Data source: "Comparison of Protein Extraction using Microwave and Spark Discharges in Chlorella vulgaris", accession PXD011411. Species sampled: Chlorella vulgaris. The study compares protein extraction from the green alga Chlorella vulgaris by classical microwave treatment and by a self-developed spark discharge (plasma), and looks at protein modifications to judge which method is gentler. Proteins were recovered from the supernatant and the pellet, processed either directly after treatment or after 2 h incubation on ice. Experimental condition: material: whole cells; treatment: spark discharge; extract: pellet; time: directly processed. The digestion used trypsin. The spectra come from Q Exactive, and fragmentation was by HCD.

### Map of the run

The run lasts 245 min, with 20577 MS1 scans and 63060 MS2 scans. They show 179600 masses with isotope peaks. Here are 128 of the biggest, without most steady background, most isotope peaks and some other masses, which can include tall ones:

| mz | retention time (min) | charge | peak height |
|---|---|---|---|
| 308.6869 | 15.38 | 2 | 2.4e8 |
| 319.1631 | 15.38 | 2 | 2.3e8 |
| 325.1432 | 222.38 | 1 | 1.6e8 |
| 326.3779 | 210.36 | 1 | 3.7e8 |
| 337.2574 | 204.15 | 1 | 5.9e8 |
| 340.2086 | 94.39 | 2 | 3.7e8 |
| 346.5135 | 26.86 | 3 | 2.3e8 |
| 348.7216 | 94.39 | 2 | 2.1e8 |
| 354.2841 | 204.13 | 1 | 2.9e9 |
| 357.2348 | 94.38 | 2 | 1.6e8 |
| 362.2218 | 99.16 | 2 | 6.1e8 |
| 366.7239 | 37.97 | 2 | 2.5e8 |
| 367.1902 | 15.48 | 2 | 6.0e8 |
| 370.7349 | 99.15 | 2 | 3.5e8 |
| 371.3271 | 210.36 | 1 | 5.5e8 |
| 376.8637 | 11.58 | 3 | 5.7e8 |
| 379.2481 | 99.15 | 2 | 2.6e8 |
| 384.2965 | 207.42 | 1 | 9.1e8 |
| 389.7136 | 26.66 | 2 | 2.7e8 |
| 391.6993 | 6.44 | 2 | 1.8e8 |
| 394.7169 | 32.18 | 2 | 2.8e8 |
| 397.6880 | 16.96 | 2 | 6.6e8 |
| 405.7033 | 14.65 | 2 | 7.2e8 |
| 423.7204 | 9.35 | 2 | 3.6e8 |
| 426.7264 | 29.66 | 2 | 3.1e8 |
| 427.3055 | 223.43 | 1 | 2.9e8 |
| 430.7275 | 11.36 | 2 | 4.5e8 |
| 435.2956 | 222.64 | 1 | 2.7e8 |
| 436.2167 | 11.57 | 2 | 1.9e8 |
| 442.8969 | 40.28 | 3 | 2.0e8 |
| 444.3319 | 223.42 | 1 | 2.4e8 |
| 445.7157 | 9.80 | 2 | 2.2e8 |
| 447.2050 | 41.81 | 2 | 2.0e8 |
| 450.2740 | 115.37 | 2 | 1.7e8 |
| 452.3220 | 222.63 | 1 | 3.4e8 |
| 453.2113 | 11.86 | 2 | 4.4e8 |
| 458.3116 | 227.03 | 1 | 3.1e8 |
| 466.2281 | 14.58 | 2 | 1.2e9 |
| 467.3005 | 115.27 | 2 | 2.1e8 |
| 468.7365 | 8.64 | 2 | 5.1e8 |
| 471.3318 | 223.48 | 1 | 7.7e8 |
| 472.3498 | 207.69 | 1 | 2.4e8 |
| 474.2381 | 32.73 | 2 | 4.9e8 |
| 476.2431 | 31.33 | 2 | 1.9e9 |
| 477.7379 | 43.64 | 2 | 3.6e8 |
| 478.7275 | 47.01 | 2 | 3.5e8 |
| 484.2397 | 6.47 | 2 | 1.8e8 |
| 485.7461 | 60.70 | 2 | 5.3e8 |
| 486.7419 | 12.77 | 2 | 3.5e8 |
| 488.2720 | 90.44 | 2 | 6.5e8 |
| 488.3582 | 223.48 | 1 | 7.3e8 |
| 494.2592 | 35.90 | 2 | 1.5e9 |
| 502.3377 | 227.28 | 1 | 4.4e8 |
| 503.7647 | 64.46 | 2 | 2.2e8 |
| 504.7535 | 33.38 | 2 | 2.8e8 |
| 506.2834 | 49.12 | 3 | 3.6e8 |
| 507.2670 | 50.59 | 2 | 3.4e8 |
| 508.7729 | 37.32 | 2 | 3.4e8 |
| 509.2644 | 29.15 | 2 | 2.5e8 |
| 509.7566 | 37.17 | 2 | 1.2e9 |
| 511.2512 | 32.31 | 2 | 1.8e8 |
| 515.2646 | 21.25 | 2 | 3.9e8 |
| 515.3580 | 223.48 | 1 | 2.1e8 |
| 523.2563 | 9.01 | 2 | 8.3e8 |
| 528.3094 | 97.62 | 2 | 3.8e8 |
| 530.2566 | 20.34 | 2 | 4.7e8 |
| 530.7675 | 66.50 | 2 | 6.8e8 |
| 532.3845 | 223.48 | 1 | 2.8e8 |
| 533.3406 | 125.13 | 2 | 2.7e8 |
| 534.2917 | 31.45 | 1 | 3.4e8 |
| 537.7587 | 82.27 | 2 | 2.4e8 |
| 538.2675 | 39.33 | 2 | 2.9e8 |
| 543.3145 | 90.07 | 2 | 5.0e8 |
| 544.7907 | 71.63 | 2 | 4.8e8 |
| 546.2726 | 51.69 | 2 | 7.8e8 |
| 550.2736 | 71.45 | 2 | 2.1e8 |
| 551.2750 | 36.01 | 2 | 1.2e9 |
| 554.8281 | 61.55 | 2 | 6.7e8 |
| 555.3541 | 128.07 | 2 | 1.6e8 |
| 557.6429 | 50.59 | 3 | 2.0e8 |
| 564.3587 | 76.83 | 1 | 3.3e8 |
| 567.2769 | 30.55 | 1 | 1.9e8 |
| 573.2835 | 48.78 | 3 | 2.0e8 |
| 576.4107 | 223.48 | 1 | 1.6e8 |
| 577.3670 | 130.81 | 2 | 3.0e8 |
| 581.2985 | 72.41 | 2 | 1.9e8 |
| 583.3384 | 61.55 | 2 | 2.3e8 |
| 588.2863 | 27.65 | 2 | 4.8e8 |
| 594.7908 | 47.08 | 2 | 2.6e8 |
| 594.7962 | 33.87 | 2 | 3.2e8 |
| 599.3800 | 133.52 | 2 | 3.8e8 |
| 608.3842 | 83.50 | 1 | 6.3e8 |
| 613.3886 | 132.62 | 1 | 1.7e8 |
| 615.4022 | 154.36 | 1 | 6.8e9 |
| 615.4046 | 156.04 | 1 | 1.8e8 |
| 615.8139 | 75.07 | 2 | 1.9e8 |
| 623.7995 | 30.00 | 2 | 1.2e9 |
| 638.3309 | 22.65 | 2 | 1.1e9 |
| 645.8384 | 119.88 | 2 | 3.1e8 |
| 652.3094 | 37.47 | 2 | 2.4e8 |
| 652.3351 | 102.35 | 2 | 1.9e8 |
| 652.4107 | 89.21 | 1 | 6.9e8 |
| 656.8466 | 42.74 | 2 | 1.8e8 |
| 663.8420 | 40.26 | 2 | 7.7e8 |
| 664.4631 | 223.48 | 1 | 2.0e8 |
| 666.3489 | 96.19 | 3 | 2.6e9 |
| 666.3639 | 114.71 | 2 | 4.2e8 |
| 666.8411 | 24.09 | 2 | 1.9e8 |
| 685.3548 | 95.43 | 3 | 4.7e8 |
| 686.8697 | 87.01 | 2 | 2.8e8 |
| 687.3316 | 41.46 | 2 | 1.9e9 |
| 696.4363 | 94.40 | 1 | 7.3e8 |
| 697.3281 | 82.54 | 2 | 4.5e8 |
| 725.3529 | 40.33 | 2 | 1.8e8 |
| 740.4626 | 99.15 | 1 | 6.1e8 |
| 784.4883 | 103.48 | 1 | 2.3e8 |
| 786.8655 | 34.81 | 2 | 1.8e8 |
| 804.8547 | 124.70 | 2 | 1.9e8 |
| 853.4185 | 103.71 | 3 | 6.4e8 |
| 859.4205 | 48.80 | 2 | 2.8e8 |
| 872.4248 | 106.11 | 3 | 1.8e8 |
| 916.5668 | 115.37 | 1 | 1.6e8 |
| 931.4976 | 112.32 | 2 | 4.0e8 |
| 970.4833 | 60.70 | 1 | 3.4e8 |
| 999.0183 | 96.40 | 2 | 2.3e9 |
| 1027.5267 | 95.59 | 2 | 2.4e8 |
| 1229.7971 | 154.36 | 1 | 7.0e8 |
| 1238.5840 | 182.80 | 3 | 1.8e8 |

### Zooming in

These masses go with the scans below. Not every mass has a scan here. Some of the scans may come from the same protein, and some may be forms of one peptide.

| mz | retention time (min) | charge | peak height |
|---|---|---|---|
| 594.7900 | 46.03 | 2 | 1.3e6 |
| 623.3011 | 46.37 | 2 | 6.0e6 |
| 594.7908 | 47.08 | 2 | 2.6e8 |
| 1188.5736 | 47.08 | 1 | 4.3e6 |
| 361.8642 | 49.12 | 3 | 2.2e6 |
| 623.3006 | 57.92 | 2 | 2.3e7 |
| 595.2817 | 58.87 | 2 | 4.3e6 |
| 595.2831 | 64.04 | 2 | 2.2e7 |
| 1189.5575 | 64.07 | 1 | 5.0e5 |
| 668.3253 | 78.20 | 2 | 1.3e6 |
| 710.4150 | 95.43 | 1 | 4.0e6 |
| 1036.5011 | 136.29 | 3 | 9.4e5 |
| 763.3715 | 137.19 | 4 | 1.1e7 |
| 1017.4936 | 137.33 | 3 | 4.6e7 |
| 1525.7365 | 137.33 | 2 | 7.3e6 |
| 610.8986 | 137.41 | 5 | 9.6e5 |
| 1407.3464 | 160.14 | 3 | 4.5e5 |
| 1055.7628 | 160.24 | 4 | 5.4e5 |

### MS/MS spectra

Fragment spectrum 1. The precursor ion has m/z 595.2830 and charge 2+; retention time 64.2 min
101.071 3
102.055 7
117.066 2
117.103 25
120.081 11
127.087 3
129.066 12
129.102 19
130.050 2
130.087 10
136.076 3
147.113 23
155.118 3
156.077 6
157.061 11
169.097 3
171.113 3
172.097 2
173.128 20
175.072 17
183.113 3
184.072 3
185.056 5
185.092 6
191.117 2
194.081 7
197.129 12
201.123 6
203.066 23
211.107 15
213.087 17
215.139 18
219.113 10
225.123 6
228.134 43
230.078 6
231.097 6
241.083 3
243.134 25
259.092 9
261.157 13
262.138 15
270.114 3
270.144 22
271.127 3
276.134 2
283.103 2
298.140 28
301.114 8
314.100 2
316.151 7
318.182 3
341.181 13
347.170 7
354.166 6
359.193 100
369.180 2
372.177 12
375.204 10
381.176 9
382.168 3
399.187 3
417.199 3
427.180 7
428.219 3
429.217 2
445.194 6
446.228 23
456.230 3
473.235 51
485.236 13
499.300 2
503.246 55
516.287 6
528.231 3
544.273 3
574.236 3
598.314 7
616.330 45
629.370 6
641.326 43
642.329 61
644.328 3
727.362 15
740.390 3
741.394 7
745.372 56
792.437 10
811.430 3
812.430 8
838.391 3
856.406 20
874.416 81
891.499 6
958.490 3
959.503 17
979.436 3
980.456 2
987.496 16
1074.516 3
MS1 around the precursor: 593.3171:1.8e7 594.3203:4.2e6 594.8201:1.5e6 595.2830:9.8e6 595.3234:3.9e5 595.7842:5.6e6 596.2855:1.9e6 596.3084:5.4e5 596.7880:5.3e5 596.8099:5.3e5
Annotated peaks: y1 147.113 | y2 262.138 | y3 359.193 | y4 446.228 | y5 503.246 | y6 616.330 | y7 745.372 | y8 874.416 | y9 987.496 | b2 203.066 | b3 316.151 | b4 445.194 | b5 574.236 | y1-H2O 129.102 | y1-NH3 130.087 | y3-H2O 341.181 | y4-H2O 428.219 | y5-H2O 485.236 | y6-H2O 598.314 | y7-H2O 727.362 | y8-H2O 856.406 | b2-H2O 185.056 | b3-H2O 298.140 | b4-H2O 427.180 | a2 175.072 | a4 417.199 | int. LG 171.113 | int. SI-CO 173.128 | int. SI-H2O 183.113 | int. SP 185.092 | int. SI 201.123 | int. PD 213.087 | int. IE-CO 215.139 | int. IE-H2O 225.123 | int. EE-CO 231.097 | int. EE-H2O 241.083 | int. IE 243.134 | int. EE 259.092 | int. IEE-H2O 354.166 | int. IEE 372.177 | Imm-E 102.055
Potential peptides:
- N[+0.9840]SIEELGSPDK: 0.99
From: PsbP C-terminal domain-containing protein (D9Q98_003781, A0A9D4YXG9)

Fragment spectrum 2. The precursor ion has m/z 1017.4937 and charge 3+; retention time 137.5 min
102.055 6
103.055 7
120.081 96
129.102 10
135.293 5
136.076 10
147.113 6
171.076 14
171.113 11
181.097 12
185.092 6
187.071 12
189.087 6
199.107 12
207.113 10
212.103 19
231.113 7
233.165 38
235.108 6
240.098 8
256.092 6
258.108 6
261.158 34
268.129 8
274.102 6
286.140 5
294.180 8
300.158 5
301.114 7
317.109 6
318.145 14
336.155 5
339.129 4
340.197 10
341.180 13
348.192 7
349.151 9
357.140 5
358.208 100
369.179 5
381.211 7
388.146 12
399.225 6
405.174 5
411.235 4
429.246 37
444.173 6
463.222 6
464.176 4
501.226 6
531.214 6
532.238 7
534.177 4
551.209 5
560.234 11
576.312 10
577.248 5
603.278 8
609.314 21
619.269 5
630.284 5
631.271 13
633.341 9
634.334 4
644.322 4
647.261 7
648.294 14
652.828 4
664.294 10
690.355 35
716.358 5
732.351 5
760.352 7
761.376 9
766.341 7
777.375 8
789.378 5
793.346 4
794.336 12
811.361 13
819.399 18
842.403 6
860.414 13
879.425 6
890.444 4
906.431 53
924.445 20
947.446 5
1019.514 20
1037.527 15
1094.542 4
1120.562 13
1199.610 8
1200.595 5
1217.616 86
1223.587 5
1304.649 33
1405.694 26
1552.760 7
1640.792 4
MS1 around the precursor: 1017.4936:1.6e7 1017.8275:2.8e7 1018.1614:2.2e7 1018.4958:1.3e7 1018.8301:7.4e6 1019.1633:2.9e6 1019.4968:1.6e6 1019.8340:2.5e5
Annotated peaks: y1 147.113 | y3 358.208 | y4 429.246 | y5 576.312 | y6 633.341 | y7 690.355 | y8 819.399 | y9 906.431 | y10 1019.514 | y11 1120.562 | y12 1217.616 | y12^2+ 609.314 | y13 1304.649 | y13^2+ 652.828 | y14 1405.694 | y15 1552.760 | b2 261.158 | b3 348.192 | b4 463.222 | b6 648.294 | b7 811.361 | b8 924.445 | b9 1037.527 | b10 1094.542 | b11 1223.587 | y1-H2O 129.102 | y3-H2O 340.197 | y3-NH3 341.180 | y4-H2O 411.235 | y12-H2O 1199.610 | y12-NH3 1200.595 | b5-NH3 560.234 | b6-H2O 630.284 | b6-NH3 631.271 | b7-H2O 793.346 | b7-NH3 794.336 | a2 233.165 | int. ST-H2O 171.076 | int. LG 171.113 | int. PT-H2O 181.097 | int. SP 185.092 | int. GE 187.071 | int. ST 189.087 | int. PT 199.107 | int. AY-CO 207.113 | int. PN 212.103 | int. AY 235.108 | int. GES-H2O 256.092 | int. TSP-H2O 268.129 | int. GES 274.102 | int. TSP 286.140 | int. DNA 301.114 | int. SDN 317.109 | int. TSF-H2O 318.145 | int. TSF 336.155 | int. NAY 349.151 | int. SDNA 388.146 | int. SPTL 399.225 | int. DNAY 464.176 | Imm-E 102.055 | Imm-F 120.081 | Imm-Y 136.076
Potential peptides:
- FLSDNAYLLGESTSFTSPTLSEGGFAPNK: 0.99
From: PsbP C-terminal domain-containing protein (D9Q98_003781, A0A9D4YXG9)

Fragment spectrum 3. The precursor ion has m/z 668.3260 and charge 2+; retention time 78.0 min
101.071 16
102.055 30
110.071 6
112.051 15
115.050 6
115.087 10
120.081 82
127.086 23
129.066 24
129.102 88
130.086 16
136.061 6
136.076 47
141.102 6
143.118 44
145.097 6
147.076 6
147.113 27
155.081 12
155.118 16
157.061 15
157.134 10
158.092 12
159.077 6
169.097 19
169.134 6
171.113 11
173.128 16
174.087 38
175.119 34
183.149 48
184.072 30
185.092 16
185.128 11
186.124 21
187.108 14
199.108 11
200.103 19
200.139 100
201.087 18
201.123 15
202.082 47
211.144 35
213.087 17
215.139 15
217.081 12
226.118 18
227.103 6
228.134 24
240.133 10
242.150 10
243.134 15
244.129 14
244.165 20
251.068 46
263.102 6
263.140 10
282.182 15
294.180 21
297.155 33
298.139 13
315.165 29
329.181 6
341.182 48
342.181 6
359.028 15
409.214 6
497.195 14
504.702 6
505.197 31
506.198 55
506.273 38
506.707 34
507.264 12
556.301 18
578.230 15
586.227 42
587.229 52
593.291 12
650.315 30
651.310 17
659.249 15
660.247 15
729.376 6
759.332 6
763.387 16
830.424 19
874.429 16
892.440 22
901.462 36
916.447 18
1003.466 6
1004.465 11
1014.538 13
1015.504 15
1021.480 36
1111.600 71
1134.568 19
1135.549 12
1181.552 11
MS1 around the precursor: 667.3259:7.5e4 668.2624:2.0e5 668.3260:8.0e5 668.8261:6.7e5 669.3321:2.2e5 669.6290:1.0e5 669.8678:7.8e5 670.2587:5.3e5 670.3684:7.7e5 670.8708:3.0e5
Annotated peaks: y2 294.180 | y5 593.291 | y6 650.315 | y8 892.440 | y9 1021.480 | y10 1134.568 | b2 202.082 | b3 315.165 | y8-H2O 874.429 | y9-H2O 1003.466 | y9-NH3 1004.465 | b2-H2O 184.072 | b3-H2O 297.155 | b3-NH3 298.139 | a2 174.087 | int. PDK 341.182 | Imm-E 102.055 | Imm-F 120.081
Potential peptides:
- NSIEELGSPDKF: 0.99
From: PsbP C-terminal domain-containing protein (D9Q98_003781, A0A9D4YXG9)

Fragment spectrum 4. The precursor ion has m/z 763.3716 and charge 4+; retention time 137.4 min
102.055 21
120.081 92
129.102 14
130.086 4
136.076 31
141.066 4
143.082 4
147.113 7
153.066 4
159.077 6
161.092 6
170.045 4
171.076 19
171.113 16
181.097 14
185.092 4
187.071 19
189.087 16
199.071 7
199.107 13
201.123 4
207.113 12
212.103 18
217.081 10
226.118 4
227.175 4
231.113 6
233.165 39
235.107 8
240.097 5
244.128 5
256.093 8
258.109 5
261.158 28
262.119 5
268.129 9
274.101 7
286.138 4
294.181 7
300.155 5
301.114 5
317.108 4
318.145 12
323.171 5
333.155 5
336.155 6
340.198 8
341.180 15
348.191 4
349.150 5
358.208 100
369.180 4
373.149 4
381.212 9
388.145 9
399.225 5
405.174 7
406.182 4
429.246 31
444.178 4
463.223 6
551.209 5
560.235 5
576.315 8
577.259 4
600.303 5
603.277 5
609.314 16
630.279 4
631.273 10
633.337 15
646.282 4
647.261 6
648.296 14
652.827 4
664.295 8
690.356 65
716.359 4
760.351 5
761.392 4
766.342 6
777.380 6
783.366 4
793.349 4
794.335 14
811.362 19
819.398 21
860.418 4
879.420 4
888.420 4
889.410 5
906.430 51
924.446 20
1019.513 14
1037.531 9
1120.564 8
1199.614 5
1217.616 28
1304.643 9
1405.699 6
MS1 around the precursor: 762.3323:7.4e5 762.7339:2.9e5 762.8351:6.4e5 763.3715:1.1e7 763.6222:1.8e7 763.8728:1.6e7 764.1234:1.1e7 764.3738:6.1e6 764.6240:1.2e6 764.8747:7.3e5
Same neutral mass as scan 2, in a different charge state and at about the same time. Shared peaks include scan 2's y9, y10, y11, y12, y12^2+, y13, y13^2+ and y14.
Annotated peaks: y1 147.113 | y3 358.208 | y4 429.246 | y5 576.315 | y6 633.337 | y7 690.356 | y8 819.398 | y9 906.430 | y10 1019.513 | y11 1120.564 | y12 1217.616 | y12^2+ 609.314 | y13 1304.643 | y13^2+ 652.827 | y14 1405.699 | b2 261.158 | b3 348.191 | b4 463.223 | b5 577.259 | b6 648.296 | b7 811.362 | b8 924.446 | b9 1037.531 | y1-H2O 129.102 | y1-NH3 130.086 | y2-NH3 244.128 | y3-H2O 340.198 | y3-NH3 341.180 | y9-H2O 888.420 | y9-NH3 889.410 | y12-H2O 1199.614 | y12-H2O^2+ 600.303 | b5-NH3 560.235 | b6-NH3 631.273 | b7-H2O 793.349 | b7-NH3 794.335 | a2 233.165 | a7 783.366 | int. GE-CO 159.077 | int. ST-CO 161.092 | int. ST-H2O 171.076 | int. LG 171.113 | int. PT-H2O 181.097 | int. SP 185.092 | int. GE 187.071 | int. ST 189.087 | int. ES-H2O 199.071 | int. PT 199.107 | int. LS 201.123 | int. AY-CO 207.113 | int. PN 212.103 | int. ES 217.081 | int. LL 227.175 | int. AY 235.107 | int. GES-H2O 256.093 | int. GGF 262.119 | int. TSP-H2O 268.129 | int. GES 274.101 | int. TSP 286.138 | int. LGE 300.155 | int. DNA 301.114 | int. SDN 317.108 | int. TSF-H2O 318.145 | int. GGFA 333.155 | int. TSF 336.155 | int. NAY 349.150 | int. SDNA 388.145 | int. SPTL 399.225 | Imm-E 102.055 | Imm-F 120.081 | Imm-Y 136.076
Potential peptides:
- FLSDNAYLLGESTSFTSPTLSEGGFAPNK: 0.99
From: PsbP C-terminal domain-containing protein (D9Q98_003781, A0A9D4YXG9)

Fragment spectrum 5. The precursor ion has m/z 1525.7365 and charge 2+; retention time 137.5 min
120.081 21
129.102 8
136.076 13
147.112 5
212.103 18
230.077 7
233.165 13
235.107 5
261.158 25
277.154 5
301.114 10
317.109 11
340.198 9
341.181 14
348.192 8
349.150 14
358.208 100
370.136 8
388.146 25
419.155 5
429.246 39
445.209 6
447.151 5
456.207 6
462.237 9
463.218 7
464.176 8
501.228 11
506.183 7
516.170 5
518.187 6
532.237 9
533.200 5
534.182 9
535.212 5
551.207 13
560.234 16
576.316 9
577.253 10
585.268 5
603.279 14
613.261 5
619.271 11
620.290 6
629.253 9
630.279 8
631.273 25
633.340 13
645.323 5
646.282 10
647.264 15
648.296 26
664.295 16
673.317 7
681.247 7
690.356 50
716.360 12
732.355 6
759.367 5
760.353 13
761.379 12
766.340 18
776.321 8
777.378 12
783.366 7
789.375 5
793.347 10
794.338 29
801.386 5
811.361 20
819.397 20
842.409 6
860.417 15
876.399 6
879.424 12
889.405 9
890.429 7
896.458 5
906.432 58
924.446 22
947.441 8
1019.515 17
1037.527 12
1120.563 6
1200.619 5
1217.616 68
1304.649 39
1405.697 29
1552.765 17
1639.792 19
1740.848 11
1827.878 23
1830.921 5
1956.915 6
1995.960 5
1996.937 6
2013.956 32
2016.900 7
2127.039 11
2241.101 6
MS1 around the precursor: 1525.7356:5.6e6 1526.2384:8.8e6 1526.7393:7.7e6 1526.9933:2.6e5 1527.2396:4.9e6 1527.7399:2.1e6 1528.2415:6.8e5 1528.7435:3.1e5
The same neutral mass as scan 2, in a different charge state and at about the same time. Shared peaks include scan 2's y8, y9, y10, y11, y12, y13, y14 and y15.
Annotated peaks: y1 147.112 | y3 358.208 | y4 429.246 | y5 576.316 | y6 633.340 | y7 690.356 | y8 819.397 | y9 906.432 | y10 1019.515 | y11 1120.563 | y12 1217.616 | y13 1304.649 | y14 1405.697 | y15 1552.765 | y16 1639.792 | y17 1740.848 | y18 1827.878 | y19 1956.915 | y20 2013.956 | y21 2127.039 | b2 261.158 | b3 348.192 | b4 463.218 | b6 648.296 | b7 811.361 | b8 924.446 | b9 1037.527 | y1-H2O 129.102 | y3-H2O 340.198 | y3-NH3 341.181 | y8-H2O 801.386 | y9-NH3 889.405 | b4-H2O 445.209 | b5-NH3 560.234 | b6-NH3 631.273 | b7-H2O 793.347 | b7-NH3 794.338 | a2 233.165 | a7 783.366 | int. PN 212.103 | int. DN 230.077 | int. AY 235.107 | int. YL 277.154 | int. DNA 301.114 | int. SDN 317.109 | int. NAY 349.150 | int. SDNA 388.146 | int. NAYL 462.237 | int. DNAY 464.176 | Imm-F 120.081 | Imm-Y 136.076
Potential peptides:
- FLSDNAYLLGESTSFTSPTLSEGGFAPNK: 0.99
From: PsbP C-terminal domain-containing protein (D9Q98_003781, A0A9D4YXG9)

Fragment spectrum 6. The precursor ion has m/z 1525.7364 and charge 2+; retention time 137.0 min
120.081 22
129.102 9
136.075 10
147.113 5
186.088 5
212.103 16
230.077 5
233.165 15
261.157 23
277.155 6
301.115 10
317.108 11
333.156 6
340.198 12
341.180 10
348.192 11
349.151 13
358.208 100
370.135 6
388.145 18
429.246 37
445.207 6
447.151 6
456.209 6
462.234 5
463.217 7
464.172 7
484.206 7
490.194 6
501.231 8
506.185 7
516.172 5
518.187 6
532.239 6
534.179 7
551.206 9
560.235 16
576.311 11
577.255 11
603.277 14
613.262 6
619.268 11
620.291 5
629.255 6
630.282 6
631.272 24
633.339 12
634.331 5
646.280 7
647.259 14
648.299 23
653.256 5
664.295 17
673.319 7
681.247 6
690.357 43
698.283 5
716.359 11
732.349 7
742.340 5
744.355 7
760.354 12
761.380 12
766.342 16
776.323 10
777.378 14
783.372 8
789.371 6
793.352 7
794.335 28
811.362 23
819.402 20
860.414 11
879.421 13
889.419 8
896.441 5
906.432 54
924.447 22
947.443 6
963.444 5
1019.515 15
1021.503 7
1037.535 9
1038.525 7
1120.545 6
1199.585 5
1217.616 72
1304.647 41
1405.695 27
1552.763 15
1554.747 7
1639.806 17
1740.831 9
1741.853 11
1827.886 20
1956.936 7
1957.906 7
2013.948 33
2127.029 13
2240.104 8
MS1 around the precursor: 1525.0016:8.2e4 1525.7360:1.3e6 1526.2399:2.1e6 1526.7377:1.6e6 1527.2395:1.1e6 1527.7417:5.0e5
Same precursor as scan 5. Recurring here: that scan's y14, y15, y16, y17, y18, y19, y20 and y21.
Annotated peaks: y1 147.113 | y3 358.208 | y4 429.246 | y5 576.311 | y6 633.339 | y7 690.357 | y8 819.402 | y9 906.432 | y10 1019.515 | y12 1217.616 | y13 1304.647 | y14 1405.695 | y15 1552.763 | y16 1639.806 | y17 1740.831 | y18 1827.886 | y19 1956.936 | y20 2013.948 | y21 2127.029 | y22 2240.104 | b2 261.157 | b3 348.192 | b4 463.217 | b5 577.255 | b6 648.299 | b7 811.362 | b8 924.447 | b9 1037.535 | y1-H2O 129.102 | y3-H2O 340.198 | y3-NH3 341.180 | b4-H2O 445.207 | b5-NH3 560.235 | b6-H2O 630.282 | b6-NH3 631.272 | b7-H2O 793.352 | b7-NH3 794.335 | a2 233.165 | a7 783.372 | int. NA 186.088 | int. PN 212.103 | int. DN 230.077 | int. YL 277.155 | int. DNA 301.115 | int. SDN 317.108 | int. GGFA 333.156 | int. NAY 349.151 | int. SDNA 388.145 | int. NAYL 462.234 | Imm-F 120.081 | Imm-Y 136.075
Potential peptides:
- FLSDNAYLLGESTSFTSPTLSEGGFAPNK: 0.99
From: PsbP C-terminal domain-containing protein (D9Q98_003781, A0A9D4YXG9)

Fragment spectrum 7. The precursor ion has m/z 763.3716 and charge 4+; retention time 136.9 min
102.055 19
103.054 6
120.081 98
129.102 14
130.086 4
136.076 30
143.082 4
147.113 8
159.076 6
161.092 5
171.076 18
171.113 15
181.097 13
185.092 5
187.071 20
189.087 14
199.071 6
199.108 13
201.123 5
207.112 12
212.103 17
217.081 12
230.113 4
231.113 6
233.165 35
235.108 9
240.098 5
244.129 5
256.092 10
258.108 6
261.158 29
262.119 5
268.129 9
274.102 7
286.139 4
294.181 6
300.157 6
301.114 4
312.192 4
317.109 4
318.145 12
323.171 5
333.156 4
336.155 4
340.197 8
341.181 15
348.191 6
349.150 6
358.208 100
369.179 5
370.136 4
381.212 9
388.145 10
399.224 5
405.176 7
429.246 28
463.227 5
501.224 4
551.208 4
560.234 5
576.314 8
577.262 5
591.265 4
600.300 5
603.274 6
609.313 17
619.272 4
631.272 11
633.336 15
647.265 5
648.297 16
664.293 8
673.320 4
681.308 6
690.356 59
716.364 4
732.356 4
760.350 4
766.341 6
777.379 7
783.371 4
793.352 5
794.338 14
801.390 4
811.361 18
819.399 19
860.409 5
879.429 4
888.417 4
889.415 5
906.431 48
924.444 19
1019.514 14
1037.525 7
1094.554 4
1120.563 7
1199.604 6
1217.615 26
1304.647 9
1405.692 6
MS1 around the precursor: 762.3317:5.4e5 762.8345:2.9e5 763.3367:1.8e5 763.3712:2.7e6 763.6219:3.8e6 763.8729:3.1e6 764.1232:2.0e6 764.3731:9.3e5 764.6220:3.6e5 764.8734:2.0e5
Same precursor as scan 4. Shared peaks include scan 4's y8, y9, y10, y11, y12, y12^2+, y13 and y14.
Annotated peaks: y1 147.113 | y3 358.208 | y4 429.246 | y5 576.314 | y6 633.336 | y7 690.356 | y8 819.399 | y9 906.431 | y10 1019.514 | y11 1120.563 | y12 1217.615 | y12^2+ 609.313 | y13 1304.647 | y14 1405.692 | b2 261.158 | b3 348.191 | b5 577.262 | b6 648.297 | b7 811.361 | b8 924.444 | b9 1037.525 | b10 1094.554 | y1-H2O 129.102 | y1-NH3 130.086 | y2-NH3 244.129 | y3-H2O 340.197 | y3-NH3 341.181 | y8-H2O 801.390 | y9-H2O 888.417 | y12-H2O 1199.604 | y12-H2O^2+ 600.300 | b5-NH3 560.234 | b6-NH3 631.272 | b7-H2O 793.352 | b7-NH3 794.338 | a2 233.165 | a7 783.371 | int. GE-CO 159.076 | int. ST-CO 161.092 | int. ST-H2O 171.076 | int. LG 171.113 | int. PT-H2O 181.097 | int. SP 185.092 | int. GE 187.071 | int. ST 189.087 | int. ES-H2O 199.071 | int. PT 199.108 | int. LS 201.123 | int. AY-CO 207.112 | int. PN 212.103 | int. ES 217.081 | int. AY 235.108 | int. GES-H2O 256.092 | int. GGF 262.119 | int. TSP-H2O 268.129 | int. GES 274.102 | int. TSP 286.139 | int. PTL-H2O 294.181 | int. LGE 300.157 | int. DNA 301.114 | int. PTL 312.192 | int. SDN 317.109 | int. TSF-H2O 318.145 | int. GGFA 333.156 | int. TSF 336.155 | int. NAY 349.150 | int. SDNA 388.145 | int. SPTL 399.224 | Imm-E 102.055 | Imm-F 120.081 | Imm-Y 136.076
Potential peptides:
- FLSDNAYLLGESTSFTSPTLSEGGFAPNK: 0.99
From: PsbP C-terminal domain-containing protein (D9Q98_003781, A0A9D4YXG9)

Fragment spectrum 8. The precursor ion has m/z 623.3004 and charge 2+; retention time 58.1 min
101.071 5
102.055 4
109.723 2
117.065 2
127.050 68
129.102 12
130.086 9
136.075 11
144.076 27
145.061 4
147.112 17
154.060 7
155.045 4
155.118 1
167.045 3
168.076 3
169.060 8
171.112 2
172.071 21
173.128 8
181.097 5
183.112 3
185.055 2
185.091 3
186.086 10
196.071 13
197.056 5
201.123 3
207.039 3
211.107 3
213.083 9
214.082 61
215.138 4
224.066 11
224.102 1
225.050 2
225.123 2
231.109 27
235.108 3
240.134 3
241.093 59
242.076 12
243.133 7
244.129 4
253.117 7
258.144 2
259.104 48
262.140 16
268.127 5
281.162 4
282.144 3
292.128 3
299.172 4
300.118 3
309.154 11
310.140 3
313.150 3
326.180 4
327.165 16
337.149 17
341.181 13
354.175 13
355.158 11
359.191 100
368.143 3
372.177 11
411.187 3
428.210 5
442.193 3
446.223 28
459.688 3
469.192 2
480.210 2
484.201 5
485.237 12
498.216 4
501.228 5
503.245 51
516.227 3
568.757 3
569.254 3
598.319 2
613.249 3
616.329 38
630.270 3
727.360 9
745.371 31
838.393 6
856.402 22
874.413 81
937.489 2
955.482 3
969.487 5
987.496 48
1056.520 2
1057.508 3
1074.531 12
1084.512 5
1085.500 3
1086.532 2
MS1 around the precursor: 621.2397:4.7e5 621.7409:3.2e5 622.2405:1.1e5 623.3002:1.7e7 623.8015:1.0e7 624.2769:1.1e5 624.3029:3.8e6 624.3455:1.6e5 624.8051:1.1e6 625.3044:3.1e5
Compared with scan 1, the neutral mass is about 56.03 Da heavier. Shared peaks include that scan's y2, y3, y4, y5, y6, y7, y8 and y9. Moved by the same mass: scan 1's b2 to 259.104, b4 to 501.228, b5 to 630.270.
Annotated peaks: y1 147.112 | y2 262.140 | y3 359.191 | y4 446.223 | y5 503.245 | y6 616.329 | y7 745.371 | y8 874.413 | y9 987.496 | y10 1074.531 | b1 172.071 | b2 259.104 | b4 501.228 | b5 630.270 | y1-H2O 129.102 | y1-NH3 130.086 | y2-H2O 244.129 | y3-H2O 341.181 | y4-H2O 428.210 | y5-H2O 485.237 | y6-H2O 598.319 | y7-H2O 727.360 | y8-H2O 856.402 | y9-H2O 969.487 | y10-H2O 1056.520 | y10-NH3 1057.508 | b2-H2O 241.093 | b2-NH3 242.076 | b3-H2O 354.175 | b3-NH3 355.158 | b4-NH3 484.201 | b5-NH3 613.249 | a1 144.076 | a2 231.109 | int. GS-CO 117.065 | int. GS-H2O 127.050 | int. GS 145.061 | int. LG 171.112 | int. SI-CO 173.128 | int. SI-H2O 183.112 | int. SP 185.091 | int. SI 201.123 | int. IE-CO 215.138 | int. IE-H2O 225.123 | int. LGS-H2O 240.134 | int. IE 243.133 | int. LGS 258.144 | int. SPD 300.118 | int. IEE 372.177 | Imm-E 102.055
Potential peptides:
- [+57.0215]-NSIEELGSPDK: 0.75
- another sequence or form: 0.25
From: PsbP C-terminal domain-containing protein (D9Q98_003781, A0A9D4YXG9), if the peptide is right

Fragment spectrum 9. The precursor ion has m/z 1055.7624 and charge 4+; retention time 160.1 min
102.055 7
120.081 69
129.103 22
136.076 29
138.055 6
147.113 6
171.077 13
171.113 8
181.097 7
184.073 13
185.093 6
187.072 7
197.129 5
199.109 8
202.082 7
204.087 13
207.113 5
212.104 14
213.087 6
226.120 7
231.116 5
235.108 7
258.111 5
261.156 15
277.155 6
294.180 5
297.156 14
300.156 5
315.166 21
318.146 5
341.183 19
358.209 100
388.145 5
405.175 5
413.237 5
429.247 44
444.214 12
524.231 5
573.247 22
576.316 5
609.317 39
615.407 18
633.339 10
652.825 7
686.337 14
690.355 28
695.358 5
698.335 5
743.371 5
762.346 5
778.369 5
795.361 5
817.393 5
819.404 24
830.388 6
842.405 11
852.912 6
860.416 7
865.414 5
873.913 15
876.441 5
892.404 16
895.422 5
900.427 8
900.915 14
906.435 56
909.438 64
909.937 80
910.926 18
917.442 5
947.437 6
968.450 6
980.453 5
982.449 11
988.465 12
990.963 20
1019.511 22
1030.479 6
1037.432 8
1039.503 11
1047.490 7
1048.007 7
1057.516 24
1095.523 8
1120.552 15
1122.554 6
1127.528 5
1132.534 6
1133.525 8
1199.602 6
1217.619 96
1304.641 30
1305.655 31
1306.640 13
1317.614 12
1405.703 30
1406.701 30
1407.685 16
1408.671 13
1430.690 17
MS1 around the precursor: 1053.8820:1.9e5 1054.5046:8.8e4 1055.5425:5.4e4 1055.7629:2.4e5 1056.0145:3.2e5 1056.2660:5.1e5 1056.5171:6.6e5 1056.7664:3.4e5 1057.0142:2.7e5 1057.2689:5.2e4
Relative to scan 2, this peptide measures about 1169.56 Da heavier. Shared peaks include that scan's y9, y10, y11, y12, y12^2+, y13, y13^2+ and y14. Moved by the same mass: scan 2's b2 to 1430.690 (b13 here).
Annotated peaks: y1 147.113 | y2 261.156 | y3 358.209 | y4 429.247 | y5 576.316 | y6 633.339 | y7 690.355 | y8 819.404 | y9 906.435 | y10 1019.511 | y11 1120.552 | y12 1217.619 | y12^2+ 609.317 | y13 1304.641 | y13^2+ 652.825 | y14 1405.703 | b2 202.082 | b3 315.166 | b4 444.214 | b5 573.247 | b6 686.337 | b7 743.371 | b8 830.388 | b12 1317.614 | b13 1430.690 | b16^2+ 873.913 | b17^2+ 909.438 | b18^2+ 990.963 | b19^2+ 1047.490 | y1-H2O 129.103 | y3-NH3 341.183 | y12-H2O 1199.602 | b2-H2O 184.073 | b3-H2O 297.156 | b16-NH3^2+ 865.414 | b17-H2O^2+ 900.427 | b17-NH3^2+ 900.915 | b18-NH3^2+ 982.449 | b20-NH3^2+ 1095.523 | int. LG 171.113 | int. PT-H2O 181.097 | int. SP 185.093 | int. GE 187.072 | int. PT 199.109 | int. AY-CO 207.113 | int. PN 212.104 | int. PD 213.087 | int. AY 235.108 | int. YL 277.155 | int. ELG 300.156 | int. SDNA 388.145 | int. LLGE 413.237 | Imm-E 102.055 | Imm-F 120.081 | Imm-Y 136.076 | b17^2+ isotope 909.937 | y13 isotope 1305.655 | y14 isotope 1406.701
Potential peptides:
- NSIEELGSPDKFLSDNAYLLGESTSFTSPTLSEGGFAPNK: 0.99
From: PsbP C-terminal domain-containing protein (D9Q98_003781, A0A9D4YXG9)

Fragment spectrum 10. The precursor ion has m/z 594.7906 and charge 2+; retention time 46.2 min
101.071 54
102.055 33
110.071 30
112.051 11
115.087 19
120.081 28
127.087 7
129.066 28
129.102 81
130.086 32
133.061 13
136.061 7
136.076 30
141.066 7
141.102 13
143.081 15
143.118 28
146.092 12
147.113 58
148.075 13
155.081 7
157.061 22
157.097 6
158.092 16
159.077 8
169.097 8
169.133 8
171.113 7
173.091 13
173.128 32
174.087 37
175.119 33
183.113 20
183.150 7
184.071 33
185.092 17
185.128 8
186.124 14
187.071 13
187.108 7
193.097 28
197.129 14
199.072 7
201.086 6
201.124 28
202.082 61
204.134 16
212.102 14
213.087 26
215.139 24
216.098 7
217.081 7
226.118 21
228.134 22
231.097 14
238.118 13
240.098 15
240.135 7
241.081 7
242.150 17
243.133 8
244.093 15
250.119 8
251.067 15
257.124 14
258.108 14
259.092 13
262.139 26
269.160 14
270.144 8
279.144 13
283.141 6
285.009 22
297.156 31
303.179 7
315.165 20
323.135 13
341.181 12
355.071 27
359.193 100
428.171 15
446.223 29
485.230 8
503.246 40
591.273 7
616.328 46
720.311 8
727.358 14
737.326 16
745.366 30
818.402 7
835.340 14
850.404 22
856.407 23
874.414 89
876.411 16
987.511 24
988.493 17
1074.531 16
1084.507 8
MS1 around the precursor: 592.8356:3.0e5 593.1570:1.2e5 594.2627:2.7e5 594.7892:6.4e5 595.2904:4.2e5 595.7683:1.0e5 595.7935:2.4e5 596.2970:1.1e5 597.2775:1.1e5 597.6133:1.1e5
Against scan 1, this peptide measures about 0.98 Da lighter. The peaks in common include scan 1's y1, y2, y3, y4, y5, y6, y7 and y8. Shifted by that mass: scan 1's b2 to 202.082, b3 to 315.165.
Annotated peaks: y1 147.113 | y2 262.139 | y3 359.193 | y4 446.223 | y5 503.246 | y6 616.328 | y7 745.366 | y8 874.414 | y10 1074.531 | b2 202.082 | b3 315.165 | y1-H2O 129.102 | y1-NH3 130.086 | y3-H2O 341.181 | y5-H2O 485.230 | y7-H2O 727.358 | y8-H2O 856.407 | b2-H2O 184.071 | b3-H2O 297.156 | a2 174.087 | Imm-E 102.055
Potential peptides:
- NSIEELGSPDK: 0.99
From: PsbP C-terminal domain-containing protein (D9Q98_003781, A0A9D4YXG9)

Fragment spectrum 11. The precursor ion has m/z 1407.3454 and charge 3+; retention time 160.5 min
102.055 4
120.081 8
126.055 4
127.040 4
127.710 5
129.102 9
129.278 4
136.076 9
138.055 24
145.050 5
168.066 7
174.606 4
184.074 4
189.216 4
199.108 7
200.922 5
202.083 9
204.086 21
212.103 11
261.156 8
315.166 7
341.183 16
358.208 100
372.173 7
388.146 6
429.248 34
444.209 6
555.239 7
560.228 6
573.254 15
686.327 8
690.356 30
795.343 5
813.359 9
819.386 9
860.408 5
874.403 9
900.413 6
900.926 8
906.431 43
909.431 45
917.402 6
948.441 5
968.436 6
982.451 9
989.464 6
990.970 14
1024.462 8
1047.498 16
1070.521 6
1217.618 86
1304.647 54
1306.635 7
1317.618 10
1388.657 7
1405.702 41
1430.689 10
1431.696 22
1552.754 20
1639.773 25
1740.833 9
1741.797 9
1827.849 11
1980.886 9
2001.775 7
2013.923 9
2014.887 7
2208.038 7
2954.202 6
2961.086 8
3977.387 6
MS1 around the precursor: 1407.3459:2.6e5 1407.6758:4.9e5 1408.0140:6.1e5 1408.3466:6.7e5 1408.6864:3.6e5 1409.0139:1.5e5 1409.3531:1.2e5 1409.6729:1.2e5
The same neutral mass as scan 9, in a different charge state and at about the same time. Shared peaks include scan 9's y3, y4, y7, y8, y9, y12, y13 and y14.
Annotated peaks: y2 261.156 | y3 358.208 | y4 429.248 | y7 690.356 | y8 819.386 | y9 906.431 | y12 1217.618 | y13 1304.647 | y14 1405.702 | y15 1552.754 | y16 1639.773 | y17 1740.833 | y18 1827.849 | y20 2013.923 | b2 202.083 | b3 315.166 | b4 444.209 | b5 573.254 | b6 686.327 | b12 1317.618 | b13 1430.689 | b17^2+ 909.431 | b18 1980.886 | b18^2+ 990.970 | b19^2+ 1047.498 | y1-H2O 129.102 | y3-NH3 341.183 | y14-NH3 1388.657 | b2-H2O 184.074 | b5-H2O 555.239 | b8-NH3 813.359 | b10-H2O 1024.462 | b17-H2O^2+ 900.413 | b17-NH3^2+ 900.926 | b18-NH3^2+ 982.451 | int. PT 199.108 | int. PN 212.103 | int. IEE 372.173 | int. SDNA 388.146 | Imm-E 102.055 | Imm-F 120.081 | Imm-Y 136.076
Potential peptides:
- NSIEELGSPDKFLSDNAYLLGESTSFTSPTLSEGGFAPNK: 0.99
From: PsbP C-terminal domain-containing protein (D9Q98_003781, A0A9D4YXG9)

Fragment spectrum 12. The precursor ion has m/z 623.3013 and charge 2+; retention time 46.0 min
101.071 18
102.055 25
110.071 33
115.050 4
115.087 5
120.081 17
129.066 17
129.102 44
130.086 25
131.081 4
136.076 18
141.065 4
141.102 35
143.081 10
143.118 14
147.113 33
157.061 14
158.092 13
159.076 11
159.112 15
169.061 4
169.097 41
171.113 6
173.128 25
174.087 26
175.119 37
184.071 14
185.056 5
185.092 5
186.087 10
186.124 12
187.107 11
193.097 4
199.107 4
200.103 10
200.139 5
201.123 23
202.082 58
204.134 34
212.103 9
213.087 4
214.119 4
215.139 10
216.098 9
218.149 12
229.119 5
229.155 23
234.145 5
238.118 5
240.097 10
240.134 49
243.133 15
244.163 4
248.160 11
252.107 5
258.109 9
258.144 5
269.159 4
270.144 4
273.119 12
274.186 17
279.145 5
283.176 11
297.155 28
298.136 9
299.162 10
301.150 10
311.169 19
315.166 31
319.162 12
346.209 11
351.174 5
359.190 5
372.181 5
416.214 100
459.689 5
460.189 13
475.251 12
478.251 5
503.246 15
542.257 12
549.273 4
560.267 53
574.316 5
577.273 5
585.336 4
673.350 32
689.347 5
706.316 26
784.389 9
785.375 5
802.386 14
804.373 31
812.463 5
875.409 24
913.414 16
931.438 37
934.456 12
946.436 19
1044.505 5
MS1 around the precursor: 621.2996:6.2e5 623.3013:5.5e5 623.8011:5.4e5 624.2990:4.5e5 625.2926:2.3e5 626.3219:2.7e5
Relative to scan 10, this peptide measures about 57.02 Da heavier. Shared peaks include scan 10's b2, b3 and y1. Moved by the same mass: scan 10's y2 to 319.162, y3 to 416.214, y4 to 503.246, y5 to 560.267, y6 to 673.350.
Annotated peaks: y1 147.113 | y2 319.162 | y3 416.214 | y4 503.246 | y5 560.267 | y6 673.350 | y7 802.386 | y8 931.438 | b2 202.082 | b3 315.166 | y1-H2O 129.102 | y1-NH3 130.086 | y2-H2O 301.150 | y5-H2O 542.257 | y7-H2O 784.389 | b2-H2O 184.071 | b2-NH3 185.056 | b3-H2O 297.155 | b3-NH3 298.136 | a2 174.087 | int. LGS-H2O 240.134 | int. LGS 258.144 | Imm-E 102.055
Potential peptides:
- NSIEELGSPD[+57.0215]K: 0.70
- another sequence or form: 0.30
From: PsbP C-terminal domain-containing protein (D9Q98_003781, A0A9D4YXG9), if the peptide is right

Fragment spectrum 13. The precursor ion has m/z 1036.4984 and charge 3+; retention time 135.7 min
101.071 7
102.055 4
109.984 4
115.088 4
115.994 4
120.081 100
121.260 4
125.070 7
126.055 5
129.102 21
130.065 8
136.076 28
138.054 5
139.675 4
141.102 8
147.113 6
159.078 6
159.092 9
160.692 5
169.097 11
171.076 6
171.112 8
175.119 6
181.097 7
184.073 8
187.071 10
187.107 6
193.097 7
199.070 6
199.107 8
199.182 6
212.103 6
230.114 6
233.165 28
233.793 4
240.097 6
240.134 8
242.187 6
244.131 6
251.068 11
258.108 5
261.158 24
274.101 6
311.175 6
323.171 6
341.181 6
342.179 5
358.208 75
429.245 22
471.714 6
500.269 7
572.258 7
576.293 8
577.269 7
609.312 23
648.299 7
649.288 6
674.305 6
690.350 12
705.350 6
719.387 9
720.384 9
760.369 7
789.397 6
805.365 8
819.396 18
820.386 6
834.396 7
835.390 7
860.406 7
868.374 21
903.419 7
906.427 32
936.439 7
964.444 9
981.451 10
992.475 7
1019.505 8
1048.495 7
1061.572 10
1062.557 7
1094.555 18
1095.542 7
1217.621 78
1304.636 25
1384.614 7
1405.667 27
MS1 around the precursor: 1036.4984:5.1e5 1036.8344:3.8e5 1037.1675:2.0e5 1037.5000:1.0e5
Annotated peaks: none made
Potential peptides: not identified

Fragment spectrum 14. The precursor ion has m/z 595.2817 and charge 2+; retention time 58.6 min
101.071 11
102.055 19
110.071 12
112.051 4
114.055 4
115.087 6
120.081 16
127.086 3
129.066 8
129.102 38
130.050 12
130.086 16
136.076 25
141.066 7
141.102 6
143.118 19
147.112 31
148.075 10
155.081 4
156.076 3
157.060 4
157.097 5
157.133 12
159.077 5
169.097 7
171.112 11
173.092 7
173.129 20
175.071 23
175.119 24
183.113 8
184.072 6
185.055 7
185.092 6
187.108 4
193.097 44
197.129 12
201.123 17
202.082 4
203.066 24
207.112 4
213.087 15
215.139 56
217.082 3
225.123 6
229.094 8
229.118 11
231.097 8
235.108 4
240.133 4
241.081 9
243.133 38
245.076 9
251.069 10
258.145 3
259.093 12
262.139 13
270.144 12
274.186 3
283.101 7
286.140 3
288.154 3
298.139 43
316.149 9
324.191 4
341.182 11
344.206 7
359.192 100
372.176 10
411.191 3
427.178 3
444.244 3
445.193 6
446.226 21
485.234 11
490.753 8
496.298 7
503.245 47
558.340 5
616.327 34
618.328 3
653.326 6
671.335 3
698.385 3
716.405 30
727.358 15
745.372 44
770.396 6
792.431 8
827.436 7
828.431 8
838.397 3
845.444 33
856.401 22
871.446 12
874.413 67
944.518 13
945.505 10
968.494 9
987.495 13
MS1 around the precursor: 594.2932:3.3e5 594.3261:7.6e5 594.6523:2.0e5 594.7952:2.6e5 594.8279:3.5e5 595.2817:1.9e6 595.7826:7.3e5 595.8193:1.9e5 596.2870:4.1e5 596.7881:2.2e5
The same precursor as scan 1, but 6 min earlier. Recurring here: that scan's y2, y3, y4, y5, y6, y7, y8 and y9.
Annotated peaks: y1 147.112 | y2 262.139 | y3 359.192 | y4 446.226 | y5 503.245 | y6 616.327 | y7 745.372 | y8 874.413 | y9 987.495 | b2 203.066 | b3 316.149 | b4 445.193 | y1-H2O 129.102 | y1-NH3 130.086 | y3-H2O 341.182 | y5-H2O 485.234 | y7-H2O 727.358 | y8-H2O 856.401 | b2-H2O 185.055 | b3-H2O 298.139 | b4-H2O 427.178 | a2 175.071 | a3 288.154 | int. LG-CO 143.118 | int. SP-CO 157.097 | int. LG 171.112 | int. SI-CO 173.129 | int. SI-H2O 183.113 | int. SP 185.092 | int. SI 201.123 | int. PD 213.087 | int. IE-CO 215.139 | int. IE-H2O 225.123 | int. EE-CO 231.097 | int. LGS-H2O 240.133 | int. EE-H2O 241.081 | int. IE 243.133 | int. LGS 258.145 | int. EE 259.093 | int. IEE 372.176 | Imm-E 102.055
Potential peptides:
- N[+0.9840]SIEELGSPDK: 0.98
From: PsbP C-terminal domain-containing protein (D9Q98_003781, A0A9D4YXG9)

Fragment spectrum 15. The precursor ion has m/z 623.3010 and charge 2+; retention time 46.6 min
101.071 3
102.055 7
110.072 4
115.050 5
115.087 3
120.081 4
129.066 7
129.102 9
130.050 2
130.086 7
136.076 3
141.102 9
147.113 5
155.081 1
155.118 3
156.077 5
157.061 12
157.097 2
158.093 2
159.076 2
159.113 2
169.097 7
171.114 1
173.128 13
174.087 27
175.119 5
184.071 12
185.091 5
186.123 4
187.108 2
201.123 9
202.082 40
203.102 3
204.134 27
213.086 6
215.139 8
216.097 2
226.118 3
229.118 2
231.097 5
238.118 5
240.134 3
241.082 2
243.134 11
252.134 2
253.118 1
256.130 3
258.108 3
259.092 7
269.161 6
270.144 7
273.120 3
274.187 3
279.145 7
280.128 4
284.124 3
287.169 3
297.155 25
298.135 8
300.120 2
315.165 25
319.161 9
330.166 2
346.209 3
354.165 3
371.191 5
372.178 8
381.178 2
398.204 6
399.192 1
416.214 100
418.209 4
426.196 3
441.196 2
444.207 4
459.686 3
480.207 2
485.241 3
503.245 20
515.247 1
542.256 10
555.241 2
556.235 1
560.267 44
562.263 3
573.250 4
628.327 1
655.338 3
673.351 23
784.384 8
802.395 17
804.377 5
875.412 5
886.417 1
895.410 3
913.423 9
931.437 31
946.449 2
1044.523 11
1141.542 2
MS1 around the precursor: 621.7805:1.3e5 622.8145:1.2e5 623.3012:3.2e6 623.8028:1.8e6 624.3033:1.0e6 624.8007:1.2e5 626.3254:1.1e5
Against scan 10, this peptide measures about 57.02 Da heavier. Recurring here: scan 10's b2, b3 and y1. Shifted by that mass: that scan's y2 to 319.161, y3 to 416.214, y4 to 503.245, y5 to 560.267, y6 to 673.351.
Annotated peaks: y1 147.113 | y2 319.161 | y3 416.214 | y4 503.245 | y5 560.267 | y6 673.351 | y7 802.395 | y8 931.437 | y9 1044.523 | b2 202.082 | b3 315.165 | b4 444.207 | b5 573.250 | y1-H2O 129.102 | y1-NH3 130.086 | y3-H2O 398.204 | y3-NH3 399.192 | y5-H2O 542.256 | y6-H2O 655.338 | y7-H2O 784.384 | y8-H2O 913.423 | b2-H2O 184.071 | b3-H2O 297.155 | b4-H2O 426.196 | b5-H2O 555.241 | a2 174.087 | a3 287.169 | int. SP-CO 157.097 | int. LG 171.114 | int. SI-CO 173.128 | int. SP 185.091 | int. SI 201.123 | int. IE-CO 215.139 | int. EE-CO 231.097 | int. EE-H2O 241.082 | int. IE 243.134 | int. EE 259.092 | int. SIE 330.166 | int. IEE-H2O 354.165 | int. IEE 372.178 | Imm-E 102.055
Potential peptides:
- NSIEELGSPD[+57.0215]K: 0.60
- NSIEELGSPDK[+57.0215]: 0.15
- another sequence or form: 0.25
Too few site-determining ions to place the modification firmly.
From: PsbP C-terminal domain-containing protein (D9Q98_003781, A0A9D4YXG9), if the peptide is right

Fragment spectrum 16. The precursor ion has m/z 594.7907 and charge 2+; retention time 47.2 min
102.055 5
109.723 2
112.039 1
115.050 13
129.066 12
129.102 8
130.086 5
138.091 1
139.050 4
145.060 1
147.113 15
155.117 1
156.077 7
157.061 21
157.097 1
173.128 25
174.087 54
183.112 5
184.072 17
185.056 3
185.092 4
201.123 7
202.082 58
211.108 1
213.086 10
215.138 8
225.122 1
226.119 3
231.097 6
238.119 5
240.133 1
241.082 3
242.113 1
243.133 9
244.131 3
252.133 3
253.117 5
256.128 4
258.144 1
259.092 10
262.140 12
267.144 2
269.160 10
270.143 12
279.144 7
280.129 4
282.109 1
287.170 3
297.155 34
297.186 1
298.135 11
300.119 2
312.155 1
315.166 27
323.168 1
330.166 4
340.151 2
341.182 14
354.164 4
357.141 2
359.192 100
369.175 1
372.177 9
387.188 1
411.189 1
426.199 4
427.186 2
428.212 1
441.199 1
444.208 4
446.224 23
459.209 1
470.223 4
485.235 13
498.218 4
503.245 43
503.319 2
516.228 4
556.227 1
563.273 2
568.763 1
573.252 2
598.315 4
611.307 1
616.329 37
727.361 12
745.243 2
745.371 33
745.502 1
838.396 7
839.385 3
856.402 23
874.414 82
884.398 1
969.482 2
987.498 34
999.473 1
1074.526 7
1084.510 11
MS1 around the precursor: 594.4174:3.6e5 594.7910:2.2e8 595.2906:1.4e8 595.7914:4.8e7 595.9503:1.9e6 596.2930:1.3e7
The same precursor as scan 10. Recurring here: that scan's y2, y3, y4, y5, y6, y7, y8 and y10.
Annotated peaks: y1 147.113 | y2 262.140 | y3 359.192 | y4 446.224 | y5 503.245 | y6 616.329 | y7 745.371 | y8 874.414 | y9 987.498 | y10 1074.526 | b2 202.082 | b3 315.166 | b4 444.208 | b5 573.252 | y1-H2O 129.102 | y1-NH3 130.086 | y2-H2O 244.131 | y3-H2O 341.182 | y4-H2O 428.212 | y5-H2O 485.235 | y6-H2O 598.315 | y7-H2O 727.361 | y8-H2O 856.402 | y9-H2O 969.482 | b2-H2O 184.072 | b2-NH3 185.056 | b3-H2O 297.155 | b4-H2O 426.199 | b4-NH3 427.186 | b5-NH3 556.227 | a2 174.087 | a3 287.170 | int. GS 145.060 | int. SP-CO 157.097 | int. SI-CO 173.128 | int. SI-H2O 183.112 | int. SP 185.092 | int. SI 201.123 | int. PD 213.086 | int. IE-CO 215.138 | int. IE-H2O 225.122 | int. EE-CO 231.097 | int. LGS-H2O 240.133 | int. EE-H2O 241.082 | int. GSP 242.113 | int. IE 243.133 | int. LGS 258.144 | int. EE 259.092 | int. SPD-H2O 282.109 | int. SPD 300.119 | int. SIE-H2O 312.155 | int. SIE 330.166 | int. IEE-H2O 354.164 | int. GSPD 357.141 | int. IEE 372.177 | int. ELGS 387.188 | int. SIEE 459.209 | Imm-E 102.055
Potential peptides:
- NSIEELGSPDK: 0.99
From: PsbP C-terminal domain-containing protein (D9Q98_003781, A0A9D4YXG9)

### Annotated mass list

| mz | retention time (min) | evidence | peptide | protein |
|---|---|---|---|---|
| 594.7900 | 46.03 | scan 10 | NSIEELGSPDK | PsbP C-terminal domain-containing protein (A0A9D4YXG9) |
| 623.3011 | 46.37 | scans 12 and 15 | NSIEELGSPD[+57.0215]K (uncertain) | PsbP C-terminal domain-containing protein (A0A9D4YXG9), if the peptide is right |
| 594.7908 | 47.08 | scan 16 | NSIEELGSPDK | PsbP C-terminal domain-containing protein (A0A9D4YXG9) |
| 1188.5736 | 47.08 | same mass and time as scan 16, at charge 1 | NSIEELGSPDK | PsbP C-terminal domain-containing protein (A0A9D4YXG9) |
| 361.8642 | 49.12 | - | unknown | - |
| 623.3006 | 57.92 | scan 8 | [+57.0215]-NSIEELGSPDK (uncertain) | PsbP C-terminal domain-containing protein (A0A9D4YXG9), if the peptide is right |
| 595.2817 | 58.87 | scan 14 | N[+0.9840]SIEELGSPDK | PsbP C-terminal domain-containing protein (A0A9D4YXG9) |
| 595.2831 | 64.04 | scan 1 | N[+0.9840]SIEELGSPDK | PsbP C-terminal domain-containing protein (A0A9D4YXG9) |
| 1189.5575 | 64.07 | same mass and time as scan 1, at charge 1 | N[+0.9840]SIEELGSPDK | PsbP C-terminal domain-containing protein (A0A9D4YXG9) |
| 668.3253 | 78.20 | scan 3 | NSIEELGSPDKF | PsbP C-terminal domain-containing protein (A0A9D4YXG9) |
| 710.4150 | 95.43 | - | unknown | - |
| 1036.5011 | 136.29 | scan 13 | unknown | - |
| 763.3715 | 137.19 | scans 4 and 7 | FLSDNAYLLGESTSFTSPTLSEGGFAPNK | PsbP C-terminal domain-containing protein (A0A9D4YXG9) |
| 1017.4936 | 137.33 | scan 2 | FLSDNAYLLGESTSFTSPTLSEGGFAPNK | PsbP C-terminal domain-containing protein (A0A9D4YXG9) |
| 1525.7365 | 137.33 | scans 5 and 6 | FLSDNAYLLGESTSFTSPTLSEGGFAPNK | PsbP C-terminal domain-containing protein (A0A9D4YXG9) |
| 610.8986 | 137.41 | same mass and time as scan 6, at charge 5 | FLSDNAYLLGESTSFTSPTLSEGGFAPNK | PsbP C-terminal domain-containing protein (A0A9D4YXG9) |
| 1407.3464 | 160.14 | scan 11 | NSIEELGSPDKFLSDNAYLLGESTSFTSPTLSEGGFAPNK | PsbP C-terminal domain-containing protein (A0A9D4YXG9) |
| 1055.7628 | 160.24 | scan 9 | NSIEELGSPDKFLSDNAYLLGESTSFTSPTLSEGGFAPNK | PsbP C-terminal domain-containing protein (A0A9D4YXG9) |

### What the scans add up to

- Scans 1, 2, 3, 4, 5, 6, 7, 9, 10, 11, 14 and 16: 4 peptides of PsbP C-terminal domain-containing protein (D9Q98_003781, A0A9D4YXG9). These scans cover residues 130-169 of its 249 residues. Scans 8, 12 and 15 may belong here too.